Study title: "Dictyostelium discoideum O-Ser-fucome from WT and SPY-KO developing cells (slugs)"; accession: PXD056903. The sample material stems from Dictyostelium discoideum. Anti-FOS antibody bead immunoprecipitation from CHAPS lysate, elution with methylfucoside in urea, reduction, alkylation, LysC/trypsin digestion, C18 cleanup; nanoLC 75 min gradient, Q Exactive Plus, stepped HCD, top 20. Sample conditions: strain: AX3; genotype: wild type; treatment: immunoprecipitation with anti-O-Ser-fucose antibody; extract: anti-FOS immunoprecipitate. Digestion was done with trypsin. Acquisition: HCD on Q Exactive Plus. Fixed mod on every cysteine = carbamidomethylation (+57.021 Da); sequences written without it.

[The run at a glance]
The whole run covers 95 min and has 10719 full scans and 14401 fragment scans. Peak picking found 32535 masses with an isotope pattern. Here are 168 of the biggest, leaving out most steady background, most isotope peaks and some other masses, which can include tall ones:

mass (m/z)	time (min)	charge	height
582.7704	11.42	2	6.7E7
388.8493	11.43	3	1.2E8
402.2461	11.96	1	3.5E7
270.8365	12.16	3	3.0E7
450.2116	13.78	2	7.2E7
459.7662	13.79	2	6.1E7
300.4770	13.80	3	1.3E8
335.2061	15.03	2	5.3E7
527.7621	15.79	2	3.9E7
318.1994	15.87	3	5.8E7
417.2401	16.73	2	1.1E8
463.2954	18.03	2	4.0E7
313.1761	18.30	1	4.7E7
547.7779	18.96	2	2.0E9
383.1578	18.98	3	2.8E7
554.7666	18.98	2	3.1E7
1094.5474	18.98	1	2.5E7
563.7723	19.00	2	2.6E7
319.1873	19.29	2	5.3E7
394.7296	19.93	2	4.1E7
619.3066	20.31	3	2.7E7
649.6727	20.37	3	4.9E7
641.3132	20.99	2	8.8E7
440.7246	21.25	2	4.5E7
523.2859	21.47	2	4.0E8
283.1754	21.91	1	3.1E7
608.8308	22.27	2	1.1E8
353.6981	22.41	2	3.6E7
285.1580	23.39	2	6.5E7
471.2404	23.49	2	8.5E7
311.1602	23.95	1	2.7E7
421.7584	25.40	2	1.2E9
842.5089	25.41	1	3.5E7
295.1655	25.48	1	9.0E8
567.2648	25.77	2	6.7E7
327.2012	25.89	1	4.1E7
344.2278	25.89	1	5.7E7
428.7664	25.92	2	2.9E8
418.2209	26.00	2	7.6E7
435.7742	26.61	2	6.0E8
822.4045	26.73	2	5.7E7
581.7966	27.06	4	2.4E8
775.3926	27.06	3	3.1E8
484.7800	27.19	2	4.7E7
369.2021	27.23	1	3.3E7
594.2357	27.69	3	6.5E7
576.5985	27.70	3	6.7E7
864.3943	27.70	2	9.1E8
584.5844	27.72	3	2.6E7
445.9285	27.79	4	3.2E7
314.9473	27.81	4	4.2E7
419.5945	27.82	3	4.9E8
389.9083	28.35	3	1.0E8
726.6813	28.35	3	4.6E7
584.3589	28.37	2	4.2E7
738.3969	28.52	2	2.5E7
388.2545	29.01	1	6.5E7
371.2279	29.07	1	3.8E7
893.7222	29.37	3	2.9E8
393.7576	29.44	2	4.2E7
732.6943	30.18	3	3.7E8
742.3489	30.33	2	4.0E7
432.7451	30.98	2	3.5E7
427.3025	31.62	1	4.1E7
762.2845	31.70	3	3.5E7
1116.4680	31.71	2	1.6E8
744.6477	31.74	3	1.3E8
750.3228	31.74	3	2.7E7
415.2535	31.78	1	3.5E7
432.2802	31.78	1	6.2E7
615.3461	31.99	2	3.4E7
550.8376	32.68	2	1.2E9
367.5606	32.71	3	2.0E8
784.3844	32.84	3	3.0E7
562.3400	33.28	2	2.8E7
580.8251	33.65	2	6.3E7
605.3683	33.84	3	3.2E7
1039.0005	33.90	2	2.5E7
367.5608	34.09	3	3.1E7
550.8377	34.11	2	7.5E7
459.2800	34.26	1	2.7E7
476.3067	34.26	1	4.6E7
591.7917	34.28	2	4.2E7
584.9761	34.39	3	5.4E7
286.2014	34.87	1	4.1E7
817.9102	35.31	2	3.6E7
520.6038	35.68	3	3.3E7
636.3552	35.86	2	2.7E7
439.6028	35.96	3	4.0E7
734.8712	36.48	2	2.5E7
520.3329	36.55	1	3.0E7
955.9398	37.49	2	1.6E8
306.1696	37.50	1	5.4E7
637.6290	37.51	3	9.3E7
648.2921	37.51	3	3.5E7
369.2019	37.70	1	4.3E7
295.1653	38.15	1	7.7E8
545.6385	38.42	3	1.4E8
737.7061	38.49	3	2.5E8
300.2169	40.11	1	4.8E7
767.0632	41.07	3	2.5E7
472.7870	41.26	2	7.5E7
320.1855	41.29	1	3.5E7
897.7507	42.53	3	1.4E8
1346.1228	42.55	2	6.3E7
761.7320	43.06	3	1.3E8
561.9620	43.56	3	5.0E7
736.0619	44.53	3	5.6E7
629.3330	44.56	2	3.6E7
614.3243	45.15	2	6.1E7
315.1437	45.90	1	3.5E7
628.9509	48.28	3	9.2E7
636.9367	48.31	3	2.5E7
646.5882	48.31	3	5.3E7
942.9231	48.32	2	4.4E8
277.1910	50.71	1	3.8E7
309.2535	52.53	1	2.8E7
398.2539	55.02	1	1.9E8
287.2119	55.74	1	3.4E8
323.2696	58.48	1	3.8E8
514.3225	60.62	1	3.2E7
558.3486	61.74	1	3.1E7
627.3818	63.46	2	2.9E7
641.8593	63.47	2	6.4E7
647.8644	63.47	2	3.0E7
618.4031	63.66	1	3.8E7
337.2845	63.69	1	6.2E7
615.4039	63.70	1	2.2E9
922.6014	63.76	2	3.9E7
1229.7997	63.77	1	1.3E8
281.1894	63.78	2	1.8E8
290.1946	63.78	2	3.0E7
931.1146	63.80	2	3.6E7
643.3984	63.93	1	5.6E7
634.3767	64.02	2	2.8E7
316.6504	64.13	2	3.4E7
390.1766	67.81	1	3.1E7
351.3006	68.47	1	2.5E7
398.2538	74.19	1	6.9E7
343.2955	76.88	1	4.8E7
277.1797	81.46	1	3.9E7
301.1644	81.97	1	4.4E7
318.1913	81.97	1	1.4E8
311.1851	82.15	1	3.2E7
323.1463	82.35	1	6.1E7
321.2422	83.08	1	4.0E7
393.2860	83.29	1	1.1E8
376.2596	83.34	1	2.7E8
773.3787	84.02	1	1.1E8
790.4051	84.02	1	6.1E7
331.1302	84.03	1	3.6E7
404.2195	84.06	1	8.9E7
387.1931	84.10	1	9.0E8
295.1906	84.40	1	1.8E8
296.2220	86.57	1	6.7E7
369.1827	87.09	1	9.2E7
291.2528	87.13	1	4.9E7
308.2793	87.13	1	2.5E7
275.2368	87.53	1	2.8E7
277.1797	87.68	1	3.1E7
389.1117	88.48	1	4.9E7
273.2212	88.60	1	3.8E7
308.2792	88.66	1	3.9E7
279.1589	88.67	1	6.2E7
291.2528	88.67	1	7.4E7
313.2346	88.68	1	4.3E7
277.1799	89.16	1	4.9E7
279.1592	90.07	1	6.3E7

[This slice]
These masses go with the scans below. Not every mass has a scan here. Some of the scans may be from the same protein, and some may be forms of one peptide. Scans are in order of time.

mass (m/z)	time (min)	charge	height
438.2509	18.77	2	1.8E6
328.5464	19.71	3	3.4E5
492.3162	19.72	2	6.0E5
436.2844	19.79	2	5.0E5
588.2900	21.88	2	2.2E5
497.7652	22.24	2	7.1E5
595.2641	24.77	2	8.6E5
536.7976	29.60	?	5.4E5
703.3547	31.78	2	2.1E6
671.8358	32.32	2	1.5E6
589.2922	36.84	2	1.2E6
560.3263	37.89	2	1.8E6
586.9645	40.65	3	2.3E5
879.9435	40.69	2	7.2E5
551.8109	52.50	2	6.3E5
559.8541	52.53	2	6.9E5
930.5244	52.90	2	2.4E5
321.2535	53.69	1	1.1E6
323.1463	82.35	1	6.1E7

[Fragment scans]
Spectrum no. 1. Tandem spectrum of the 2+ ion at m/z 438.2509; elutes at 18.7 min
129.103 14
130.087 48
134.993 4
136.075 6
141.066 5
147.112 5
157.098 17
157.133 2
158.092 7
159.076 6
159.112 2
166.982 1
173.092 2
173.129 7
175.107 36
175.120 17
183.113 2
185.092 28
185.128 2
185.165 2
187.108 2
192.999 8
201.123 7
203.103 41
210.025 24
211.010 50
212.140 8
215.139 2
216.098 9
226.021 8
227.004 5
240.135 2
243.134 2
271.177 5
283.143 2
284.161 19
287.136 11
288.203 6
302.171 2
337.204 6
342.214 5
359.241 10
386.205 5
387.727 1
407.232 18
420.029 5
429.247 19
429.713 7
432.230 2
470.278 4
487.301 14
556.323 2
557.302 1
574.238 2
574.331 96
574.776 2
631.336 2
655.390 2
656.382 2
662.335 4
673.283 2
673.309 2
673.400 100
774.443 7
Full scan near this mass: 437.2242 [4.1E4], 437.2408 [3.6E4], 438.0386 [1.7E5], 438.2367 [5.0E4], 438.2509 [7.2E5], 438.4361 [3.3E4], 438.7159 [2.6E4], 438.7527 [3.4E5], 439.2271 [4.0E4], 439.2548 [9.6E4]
Peptide: TTVSQALR
Confidence: 99%
What each peak is:
ion	m/z
y6	673.400
y5	574.331
b2	203.103
a2	175.107
b2-H2O	185.092
b3-H2O	284.161
prec-H2O 2+	429.247
y1	175.120
y4	487.301
internal SQA	287.136
y3	359.241
internal SQ	216.098
internal TV-CO	173.129
y7	774.443
internal TV	201.123
y1-NH3	158.092
y2	288.203
y6 2+	337.204
y2-NH3	271.177
y3-NH3	342.214
internal VSQA	386.205
y4-NH3	470.278
internal AL	185.128
y6-H2O	655.390
internal AL-CO	157.133
internal VS	187.108
internal TV-H2O	183.113
b3	302.171
internal VS-CO	159.112
y5-H2O	556.323
y7 2+	387.727
y5-NH3	557.302

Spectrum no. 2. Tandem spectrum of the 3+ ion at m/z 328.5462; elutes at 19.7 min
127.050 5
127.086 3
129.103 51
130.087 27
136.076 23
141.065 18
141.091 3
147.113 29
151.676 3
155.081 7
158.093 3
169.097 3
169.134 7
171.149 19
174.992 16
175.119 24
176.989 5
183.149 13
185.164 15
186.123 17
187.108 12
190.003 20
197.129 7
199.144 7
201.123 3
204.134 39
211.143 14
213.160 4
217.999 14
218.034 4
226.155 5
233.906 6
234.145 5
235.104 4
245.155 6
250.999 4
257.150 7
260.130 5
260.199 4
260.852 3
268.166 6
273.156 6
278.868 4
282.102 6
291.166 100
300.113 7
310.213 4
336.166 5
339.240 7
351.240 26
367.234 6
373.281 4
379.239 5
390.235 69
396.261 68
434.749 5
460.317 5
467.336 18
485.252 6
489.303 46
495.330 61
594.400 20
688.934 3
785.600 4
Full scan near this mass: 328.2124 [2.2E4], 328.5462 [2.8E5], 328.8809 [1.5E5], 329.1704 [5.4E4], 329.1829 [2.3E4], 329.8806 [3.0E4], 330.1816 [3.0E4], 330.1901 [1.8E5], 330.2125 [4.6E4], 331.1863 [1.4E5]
Peptide: KGPLVVVSGK
Confidence: 99%
What each peak is:
ion	m/z
y3	291.166
y4	390.235
b4	396.261
b5	495.330
y1-H2O	129.103
y5	489.303
y2	204.134
y1	147.113
y1-NH3	130.087
b6	594.400
internal VV-CO	171.149
a5	467.336
b2	186.123
internal LV-CO	185.164
internal PL	211.143
internal PL-CO	183.149
y2-NH3	187.108
internal VV	199.144
internal GP	155.081
internal GPL	268.166
y3-H2O	273.156
y5 2+	245.155
internal GPLV	367.234
b4-NH3	379.239
internal PLV	310.213
internal LV	213.160
internal GP-CO	127.086
b2-NH3	169.097

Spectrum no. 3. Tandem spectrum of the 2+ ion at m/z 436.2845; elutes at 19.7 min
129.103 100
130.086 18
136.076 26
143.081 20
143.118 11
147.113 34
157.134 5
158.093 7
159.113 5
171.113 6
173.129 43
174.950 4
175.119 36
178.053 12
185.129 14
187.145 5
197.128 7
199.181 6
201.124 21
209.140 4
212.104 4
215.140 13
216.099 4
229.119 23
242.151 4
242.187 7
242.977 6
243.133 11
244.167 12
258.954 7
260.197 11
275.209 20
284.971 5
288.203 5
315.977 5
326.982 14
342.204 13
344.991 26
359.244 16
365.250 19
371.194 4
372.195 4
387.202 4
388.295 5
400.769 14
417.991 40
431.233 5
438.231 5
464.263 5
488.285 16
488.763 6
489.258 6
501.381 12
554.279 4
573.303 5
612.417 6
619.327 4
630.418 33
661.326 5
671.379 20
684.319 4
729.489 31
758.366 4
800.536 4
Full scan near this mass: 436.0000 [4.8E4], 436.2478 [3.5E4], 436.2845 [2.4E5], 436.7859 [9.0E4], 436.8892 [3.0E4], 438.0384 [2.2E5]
Peptide: AAVELLKK
Confidence: 99%
What each peak is:
ion	m/z
y1-H2O	129.103
y1	147.113
y5	630.418
y6	729.489
b2	143.081
y2	275.209
y6 2+	365.250
y1-NH3	130.086
y7 2+	400.769
internal VEL	342.204
y4	501.381
y5-H2O	612.417
y3	388.295
y7	800.536
b3	242.151
b4	371.194

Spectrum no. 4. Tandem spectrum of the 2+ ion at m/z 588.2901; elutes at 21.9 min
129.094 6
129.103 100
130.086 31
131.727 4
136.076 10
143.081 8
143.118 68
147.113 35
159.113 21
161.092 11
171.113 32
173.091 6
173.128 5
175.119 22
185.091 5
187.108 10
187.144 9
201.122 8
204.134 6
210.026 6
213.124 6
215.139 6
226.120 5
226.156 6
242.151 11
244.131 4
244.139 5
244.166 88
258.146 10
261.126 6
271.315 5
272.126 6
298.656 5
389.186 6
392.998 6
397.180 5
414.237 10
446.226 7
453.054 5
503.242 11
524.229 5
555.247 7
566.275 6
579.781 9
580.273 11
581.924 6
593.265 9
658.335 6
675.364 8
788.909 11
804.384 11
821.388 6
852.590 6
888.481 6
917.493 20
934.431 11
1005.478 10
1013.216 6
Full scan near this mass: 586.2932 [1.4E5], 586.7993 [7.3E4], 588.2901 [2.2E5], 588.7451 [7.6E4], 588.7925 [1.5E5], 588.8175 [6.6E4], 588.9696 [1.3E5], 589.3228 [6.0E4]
Peptide: GLANNLM(+15.99)SDPK
Confidence: 85%
What each peak is:
ion	m/z
y1-H2O	129.103
y2	244.166
a2	143.118
y1	147.113
b2	171.113
y1-NH3	130.086
b3	242.151
y9 2+	503.242
y8	934.431
y9	1005.478
y5	593.265
prec-NH3 2+	579.781
y4	446.226
y2-H2O	226.156
internal LM(+15.99)	261.126

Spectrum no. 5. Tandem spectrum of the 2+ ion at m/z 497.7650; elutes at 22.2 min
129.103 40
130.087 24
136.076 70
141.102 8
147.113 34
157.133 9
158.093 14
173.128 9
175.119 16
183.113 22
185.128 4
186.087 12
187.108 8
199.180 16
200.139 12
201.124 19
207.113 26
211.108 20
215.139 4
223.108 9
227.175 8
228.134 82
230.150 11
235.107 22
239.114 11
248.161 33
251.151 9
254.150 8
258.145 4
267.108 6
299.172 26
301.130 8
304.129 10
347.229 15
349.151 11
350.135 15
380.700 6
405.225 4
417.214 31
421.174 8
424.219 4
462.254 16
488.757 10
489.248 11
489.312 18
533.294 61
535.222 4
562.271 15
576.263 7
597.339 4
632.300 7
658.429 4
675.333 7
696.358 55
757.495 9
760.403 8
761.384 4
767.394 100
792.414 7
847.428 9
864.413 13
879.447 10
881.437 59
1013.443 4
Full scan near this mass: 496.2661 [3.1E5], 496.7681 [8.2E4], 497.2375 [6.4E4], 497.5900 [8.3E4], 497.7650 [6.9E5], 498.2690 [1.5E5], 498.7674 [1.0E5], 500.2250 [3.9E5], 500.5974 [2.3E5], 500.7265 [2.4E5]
Peptide: INAYADVTK
Confidence: 99%
What each peak is:
ion	m/z
y7	767.394
b2	228.134
imm. Y	136.076
y5	533.294
y8	881.437
y6	696.358
y1-H2O	129.103
y1	147.113
y2	248.161
b3	299.172
internal AY-CO	207.113
y1-NH3	130.087
internal VT-H2O	183.113
internal AY	235.107
b2-NH3	211.108
internal VT	201.124
y4	462.254
internal YAD	350.135
y3	347.229
internal NA-CO	158.093
y8-NH3	864.413
a2	200.139
internal NA	186.087
prec-NH3 2+	489.248
y2-H2O	230.150
internal NAY	349.151
prec-H2O 2+	488.757
internal VT-CO	173.128
internal AYAD	421.174
y5-H2O 2+	258.145

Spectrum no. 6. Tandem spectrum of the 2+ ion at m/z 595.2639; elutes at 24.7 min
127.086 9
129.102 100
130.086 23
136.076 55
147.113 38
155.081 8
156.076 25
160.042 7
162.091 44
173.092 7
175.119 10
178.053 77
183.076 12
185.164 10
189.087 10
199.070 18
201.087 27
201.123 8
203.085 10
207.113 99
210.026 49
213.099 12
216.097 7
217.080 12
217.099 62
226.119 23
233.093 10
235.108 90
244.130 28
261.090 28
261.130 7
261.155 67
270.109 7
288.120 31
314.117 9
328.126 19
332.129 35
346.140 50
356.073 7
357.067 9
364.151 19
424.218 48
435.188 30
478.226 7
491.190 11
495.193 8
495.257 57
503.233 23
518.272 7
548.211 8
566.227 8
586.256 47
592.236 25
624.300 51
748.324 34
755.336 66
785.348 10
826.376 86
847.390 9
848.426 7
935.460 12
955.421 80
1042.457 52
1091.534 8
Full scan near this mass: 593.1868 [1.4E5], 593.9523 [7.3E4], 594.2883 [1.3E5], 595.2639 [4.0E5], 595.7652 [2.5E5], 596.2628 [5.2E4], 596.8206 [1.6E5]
Peptide: FSEAMEAYNK
Confidence: 99%
What each peak is:
ion	m/z
y1-H2O	129.102
a2	207.113
b2	235.108
y7	826.376
y8	955.421
y2	261.155
y6	755.336
b2-H2O	217.099
y4	495.257
imm. Y	136.076
y9	1042.457
y5	624.300
b3-H2O	346.140
y3	424.218
prec-H2O 2+	586.256
y1	147.113
internal EAM	332.129
internal SEA	288.120
b4	435.188
internal ME	261.090
y2-NH3	244.130
internal EA	201.087
y1-NH3	130.086
b3	364.151
internal EA-H2O	183.076
internal ME-CO	233.093
internal AM	203.085
internal EAM-H2O	314.117
internal MEAY	495.193
b5	566.227
internal SEA-H2O	270.109
internal EA-CO	173.092
y4-NH3	478.226

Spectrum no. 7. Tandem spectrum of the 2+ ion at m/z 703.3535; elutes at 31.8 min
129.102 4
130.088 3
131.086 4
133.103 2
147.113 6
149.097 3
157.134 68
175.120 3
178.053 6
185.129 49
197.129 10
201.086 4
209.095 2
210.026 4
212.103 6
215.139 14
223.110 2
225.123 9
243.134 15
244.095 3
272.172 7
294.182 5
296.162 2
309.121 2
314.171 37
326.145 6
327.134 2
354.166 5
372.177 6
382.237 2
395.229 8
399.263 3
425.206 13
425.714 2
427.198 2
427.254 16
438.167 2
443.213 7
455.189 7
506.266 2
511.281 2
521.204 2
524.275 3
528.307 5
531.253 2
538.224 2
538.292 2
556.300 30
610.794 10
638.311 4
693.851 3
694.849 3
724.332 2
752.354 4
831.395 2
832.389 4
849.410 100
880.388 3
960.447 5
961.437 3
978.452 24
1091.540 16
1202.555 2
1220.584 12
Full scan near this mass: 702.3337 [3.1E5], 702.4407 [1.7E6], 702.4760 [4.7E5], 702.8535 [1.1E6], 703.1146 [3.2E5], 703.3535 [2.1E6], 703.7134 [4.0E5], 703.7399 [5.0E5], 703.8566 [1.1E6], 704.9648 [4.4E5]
Peptide: AIELEPNNETFK picked at isotope +1
Confidence: 99%
What each peak is:
ion	m/z
y7	849.410
a2	157.134
b2	185.129
b3	314.171
b5	556.300
y8	978.452
b4	427.254
y9	1091.540
internal IE	243.134
internal IE-CO	215.139
y7 2+	425.206
y10	1220.584
y10 2+	610.794
internal IE-H2O	225.123
y3	395.229
internal EPNN	455.189
y1	147.113
internal PN	212.103
internal ELE	372.177
internal PNN	326.145
y8-H2O	960.447
y2	294.182
a5	528.307
internal ELE-H2O	354.166
y5	638.311
y7-NH3	832.389
y6	752.354
y1-H2O	129.102
y4	524.275
prec-H2O 2+	693.851
internal NE	244.095
a4	399.263
y1-NH3	130.088
y7-H2O	831.395
b3-H2O	296.162
b5-H2O	538.292
y4-H2O	506.266

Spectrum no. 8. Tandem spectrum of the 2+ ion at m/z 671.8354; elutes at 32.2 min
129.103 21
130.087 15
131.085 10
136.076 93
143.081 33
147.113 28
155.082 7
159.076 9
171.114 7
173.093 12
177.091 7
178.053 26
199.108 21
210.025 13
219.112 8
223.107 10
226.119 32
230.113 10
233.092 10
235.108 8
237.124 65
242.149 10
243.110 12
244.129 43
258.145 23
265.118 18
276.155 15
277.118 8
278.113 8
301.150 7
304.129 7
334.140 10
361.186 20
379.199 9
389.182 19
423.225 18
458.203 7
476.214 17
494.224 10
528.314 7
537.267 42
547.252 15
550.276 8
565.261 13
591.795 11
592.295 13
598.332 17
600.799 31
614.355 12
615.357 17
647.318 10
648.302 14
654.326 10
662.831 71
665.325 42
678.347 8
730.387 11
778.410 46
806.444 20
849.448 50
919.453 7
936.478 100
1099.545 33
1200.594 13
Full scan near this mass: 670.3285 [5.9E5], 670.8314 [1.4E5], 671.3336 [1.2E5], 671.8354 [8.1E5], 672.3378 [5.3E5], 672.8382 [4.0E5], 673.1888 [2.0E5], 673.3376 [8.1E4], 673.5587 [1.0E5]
Peptide: AATYSALQNFEK
Confidence: 99%
What each peak is:
ion	m/z
y8	936.478
imm. Y	136.076
prec-H2O 2+	662.831
internal TY-CO	237.124
y7	849.448
y6	778.410
b3	244.129
y5	665.325
y4	537.267
b2	143.081
y9	1099.545
b3-H2O	226.119
y10 2+	600.799
y1	147.113
y2-H2O	258.145
y1-H2O	129.103
b4-H2O	389.182
internal TY	265.118
y3	423.225
b5-H2O	476.214
b6-H2O	547.252
y2	276.155
y1-NH3	130.087
y5-NH3	648.302
b6	565.261
y10-H2O 2+ isotope	592.295
y10	1200.594
internal AT	173.093
internal QN	243.110
y10-H2O 2+	591.795
b5	494.224
y5-H2O	647.318
internal LQ	242.149
internal SA	159.076
b7	678.347
y9 2+	550.276
internal FE	277.118
y8-NH3	919.453
internal AT-H2O	155.082

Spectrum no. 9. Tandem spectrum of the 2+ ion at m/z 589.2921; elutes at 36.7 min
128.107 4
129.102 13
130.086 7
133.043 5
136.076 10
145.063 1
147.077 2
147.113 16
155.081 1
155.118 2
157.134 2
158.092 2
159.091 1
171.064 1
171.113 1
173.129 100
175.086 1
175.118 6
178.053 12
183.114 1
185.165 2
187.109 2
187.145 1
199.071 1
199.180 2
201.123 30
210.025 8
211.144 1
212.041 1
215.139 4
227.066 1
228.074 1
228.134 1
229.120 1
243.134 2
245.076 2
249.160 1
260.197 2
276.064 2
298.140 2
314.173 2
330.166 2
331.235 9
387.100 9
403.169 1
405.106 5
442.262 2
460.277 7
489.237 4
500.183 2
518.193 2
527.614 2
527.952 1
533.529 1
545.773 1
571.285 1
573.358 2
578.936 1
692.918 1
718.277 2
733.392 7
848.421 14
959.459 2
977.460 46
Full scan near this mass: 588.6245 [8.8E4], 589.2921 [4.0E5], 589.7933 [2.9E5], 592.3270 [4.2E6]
Peptide: SIEDCLEAIK
Confidence: 99%
What each peak is:
ion	m/z
a2	173.129
y8	977.460
b2	201.123
y1	147.113
y7	848.421
y1-H2O	129.102
y3	331.235
internal EDC-H2O	387.100
y4	460.277
y1-NH3	130.086
y6	733.392
internal EDC	405.106
imm. C(cam)	133.043
y8 2+	489.237
internal IE-CO	215.139
internal IEDC	518.193
y8-H2O	959.459
y2	260.197
internal LEA	314.173
internal IE	243.134
b3	330.166
y5	573.358
internal DC	276.064
internal ED	245.076
y4-H2O	442.262
y9 2+	545.773
b2-H2O	183.114
internal ED-H2O	227.066

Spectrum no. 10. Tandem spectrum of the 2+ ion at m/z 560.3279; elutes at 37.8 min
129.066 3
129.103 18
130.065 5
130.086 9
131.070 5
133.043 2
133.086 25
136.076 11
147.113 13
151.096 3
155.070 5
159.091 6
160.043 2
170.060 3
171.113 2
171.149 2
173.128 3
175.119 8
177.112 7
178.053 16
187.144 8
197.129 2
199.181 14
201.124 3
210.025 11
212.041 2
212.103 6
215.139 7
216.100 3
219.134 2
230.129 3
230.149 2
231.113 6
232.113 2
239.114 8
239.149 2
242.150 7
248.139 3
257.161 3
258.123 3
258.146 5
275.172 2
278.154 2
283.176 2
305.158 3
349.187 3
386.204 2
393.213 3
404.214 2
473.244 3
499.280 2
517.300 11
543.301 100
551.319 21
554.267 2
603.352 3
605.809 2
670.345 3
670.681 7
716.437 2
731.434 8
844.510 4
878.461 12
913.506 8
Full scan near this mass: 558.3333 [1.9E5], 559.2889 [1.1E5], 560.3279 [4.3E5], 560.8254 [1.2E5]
Peptide: QFITILEQK
Confidence: 90%
What each peak is:
ion	m/z
prec-H2O 2+	551.319
y1-H2O	129.103
y1	147.113
y4	517.300
y1-NH3	130.086
y6	731.434
y2-NH3	258.146
y7	844.510
a2	248.139
y2-H2O	257.161
b2-H2O	258.123
b4-NH3	473.244
b5	603.352
y2	275.172
b6	716.437
y3	404.214
y3-H2O	386.204

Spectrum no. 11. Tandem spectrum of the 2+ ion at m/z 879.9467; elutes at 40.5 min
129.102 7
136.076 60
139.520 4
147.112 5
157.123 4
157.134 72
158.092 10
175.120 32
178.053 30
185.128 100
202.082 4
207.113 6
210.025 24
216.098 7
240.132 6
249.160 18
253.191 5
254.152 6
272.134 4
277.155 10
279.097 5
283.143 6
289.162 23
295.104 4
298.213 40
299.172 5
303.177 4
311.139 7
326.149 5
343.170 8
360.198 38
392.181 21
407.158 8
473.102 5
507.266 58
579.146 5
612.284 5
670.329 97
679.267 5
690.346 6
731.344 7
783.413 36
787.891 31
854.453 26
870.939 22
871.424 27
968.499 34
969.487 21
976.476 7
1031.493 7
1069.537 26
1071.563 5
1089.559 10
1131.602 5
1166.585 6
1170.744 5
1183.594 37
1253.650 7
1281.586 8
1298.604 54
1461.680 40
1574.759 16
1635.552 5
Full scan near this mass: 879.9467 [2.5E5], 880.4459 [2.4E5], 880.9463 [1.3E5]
Peptide: AILYDNTNAIYFANR
Confidence: 99%
What each peak is:
ion	m/z
b2	185.128
y5	670.329
a2	157.134
imm. Y	136.076
y4	507.266
y11	1298.604
y12	1461.680
b3	298.213
y3	360.198
y10	1183.594
y6	783.413
y8	968.499
y1	175.120
y13 2+	787.891
prec-NH3 2+	871.424
y7	854.453
y9	1069.537
y2	289.162
prec-H2O 2+	870.939
internal LYD	392.181
internal LY-CO	249.160
y13	1574.759
b10	1089.559
internal LY	277.155
y1-NH3	158.092
y11-NH3	1281.586
y3-NH3	343.170
b9	976.476
internal NT	216.098
internal YF	311.139
y12 2+	731.344
b6	690.346
internal YF-CO	283.143
internal YD	279.097
b10-H2O	1071.563
internal NAI	299.172
y2-NH3	272.134

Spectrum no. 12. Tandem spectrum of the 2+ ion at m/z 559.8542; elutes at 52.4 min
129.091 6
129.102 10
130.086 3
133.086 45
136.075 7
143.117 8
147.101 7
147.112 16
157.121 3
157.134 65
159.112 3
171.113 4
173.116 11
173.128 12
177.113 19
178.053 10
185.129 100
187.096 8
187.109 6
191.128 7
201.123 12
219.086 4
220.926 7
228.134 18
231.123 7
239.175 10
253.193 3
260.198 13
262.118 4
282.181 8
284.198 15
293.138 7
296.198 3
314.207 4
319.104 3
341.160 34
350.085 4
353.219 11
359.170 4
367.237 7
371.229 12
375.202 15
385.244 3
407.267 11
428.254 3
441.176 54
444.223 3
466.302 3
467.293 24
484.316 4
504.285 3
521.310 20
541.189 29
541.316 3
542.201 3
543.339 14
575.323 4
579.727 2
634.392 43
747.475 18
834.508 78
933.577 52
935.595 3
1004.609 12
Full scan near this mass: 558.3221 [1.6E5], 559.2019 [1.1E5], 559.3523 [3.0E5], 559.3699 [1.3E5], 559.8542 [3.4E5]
Peptide: LAVSILNFLK picked at isotope +1
Confidence: 99%
What each peak is:
ion	m/z
b2	185.129
y7	834.508
a2	157.134
y8	933.577
y5	634.392
y8 2+	467.293
y4	521.310
internal LN	228.134
y6	747.475
y1	147.112
b3	284.198
internal LNF	375.202
y2	260.198
b4	371.229
internal SI	201.123
y9	1004.609
internal SI-CO	173.128
y3	407.267
b4-H2O	353.219
y1-H2O	129.102
internal AV-CO	143.117
internal VS	187.109
internal NF	262.118
internal AV	171.113
b5	484.316
internal SIL	314.207
y1-NH3	130.086
internal SILN	428.254
y4-NH3	504.285
internal VS-CO	159.112
b5-H2O	466.302
internal SIL-H2O	296.198

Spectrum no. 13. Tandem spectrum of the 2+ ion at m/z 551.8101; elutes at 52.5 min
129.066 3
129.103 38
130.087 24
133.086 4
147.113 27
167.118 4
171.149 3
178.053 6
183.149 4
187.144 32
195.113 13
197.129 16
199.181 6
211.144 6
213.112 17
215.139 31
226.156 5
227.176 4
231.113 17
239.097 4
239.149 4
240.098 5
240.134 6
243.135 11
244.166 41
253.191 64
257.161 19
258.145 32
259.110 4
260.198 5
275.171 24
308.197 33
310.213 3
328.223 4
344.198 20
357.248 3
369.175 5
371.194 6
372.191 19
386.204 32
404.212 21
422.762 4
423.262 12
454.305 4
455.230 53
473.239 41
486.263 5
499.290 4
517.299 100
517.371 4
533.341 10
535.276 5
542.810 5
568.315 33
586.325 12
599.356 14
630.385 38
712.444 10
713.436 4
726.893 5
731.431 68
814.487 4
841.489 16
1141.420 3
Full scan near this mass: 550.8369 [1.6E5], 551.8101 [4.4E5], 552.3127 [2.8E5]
Compared with scan 10, the neutral mass is about 17.04 Da lighter. Shared peaks include scan 10's y1, y2, y3, y4 and y6. Moved by the same mass: scan 10's b5 to 586.325.
Peptide: (-17.03)-QFITILEQK
Confidence: 99%
What each peak is:
ion	m/z
y4	517.299
y6	731.431
b4-H2O	455.230
b4	473.239
y5	630.385
y1-H2O	129.103
b5-H2O	568.315
internal IT-CO	187.144
y2-NH3	258.145
y3-H2O	386.204
internal IT	215.139
y1	147.113
y1-NH3	130.087
y2	275.171
y3	404.212
a3	344.198
b3	372.191
y2-H2O	257.161
a2	231.113
internal IT-H2O	197.129
b5	586.325
internal LE	243.135
internal LEQ	371.194
internal IL-CO	199.181
prec-H2O 2+	542.810
internal ITI	328.223
y7 2+	422.762
internal IL	227.176
y4-H2O	499.290
b2	259.110
internal ITI-H2O	310.213

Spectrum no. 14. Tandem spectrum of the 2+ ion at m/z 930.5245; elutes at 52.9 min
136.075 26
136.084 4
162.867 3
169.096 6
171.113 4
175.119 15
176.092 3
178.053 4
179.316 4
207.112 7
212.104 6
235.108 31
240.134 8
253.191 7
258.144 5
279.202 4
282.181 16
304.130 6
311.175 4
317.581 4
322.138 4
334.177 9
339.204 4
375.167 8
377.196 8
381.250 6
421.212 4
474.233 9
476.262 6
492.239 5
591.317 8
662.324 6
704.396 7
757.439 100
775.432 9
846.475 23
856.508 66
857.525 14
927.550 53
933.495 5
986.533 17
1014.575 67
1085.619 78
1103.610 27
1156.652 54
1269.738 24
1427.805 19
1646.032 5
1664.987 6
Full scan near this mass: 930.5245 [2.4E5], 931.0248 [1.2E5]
Peptide: YAVVSALAASAVPALVMAR
Confidence: 99%
What each peak is:
ion	m/z
y7	757.439
y11	1085.619
y10	1014.575
y8	856.508
y12	1156.652
y9	927.550
b2	235.108
b12	1103.610
imm. Y	136.075
y13	1269.738
b9	846.475
y15	1427.805
b11-H2O	986.533
internal PAL	282.181
y1	175.119
b8	775.432
b3	334.177
b6	591.317
y3	377.196
internal VSA-H2O	240.134
a2	207.112
b7	704.396
internal VPAL	381.250
y4	476.262
internal PA	169.096
b10	933.495
internal VSA	258.144
internal AVPA	339.204
internal AV	171.113

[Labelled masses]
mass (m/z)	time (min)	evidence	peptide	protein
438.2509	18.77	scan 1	TTVSQALR	rpl4
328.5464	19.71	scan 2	KGPLVVVSGK	rpl4
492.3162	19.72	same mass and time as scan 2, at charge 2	KGPLVVVSGK	rpl4
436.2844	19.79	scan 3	AAVELLKK	rpl4
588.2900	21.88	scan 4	GLANNLM(+15.99)SDPK	sgt
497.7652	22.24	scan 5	INAYADVTK	rpl4
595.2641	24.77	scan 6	FSEAMEAYNK	sgt
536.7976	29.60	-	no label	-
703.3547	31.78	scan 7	AIELEPNNETFK picked at isotope +1	sgt
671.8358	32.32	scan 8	AATYSALQNFEK	sgt
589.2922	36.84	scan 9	SIEDCLEAIK	sgt
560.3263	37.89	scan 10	QFITILEQK	sgt
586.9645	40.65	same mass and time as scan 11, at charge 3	AILYDNTNAIYFANR	sgt
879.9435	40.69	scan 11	AILYDNTNAIYFANR	sgt
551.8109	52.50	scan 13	(-17.03)-QFITILEQK	sgt
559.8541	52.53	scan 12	LAVSILNFLK picked at isotope +1	sgt
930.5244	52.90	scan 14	YAVVSALAASAVPALVMAR	rpl4
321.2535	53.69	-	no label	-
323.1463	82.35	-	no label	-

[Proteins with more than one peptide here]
- Scans 1, 2, 3, 5 and 14: 5 peptides of Large ribosomal subunit protein uL4 (rpl4, Q54Z69). These scans cover residues 120-138, 165-181 and 204-221 of its 369 residues.
- Scans 4, 6, 7, 8, 9, 10, 11, 12 and 13: 8 peptides of Small glutamine-rich tetratricopeptide repeat-containing protein (sgt, Q54VG4). These scans cover residues 8-17, 105-113, 171-207, 229-250 and 295-305 of its 334 residues.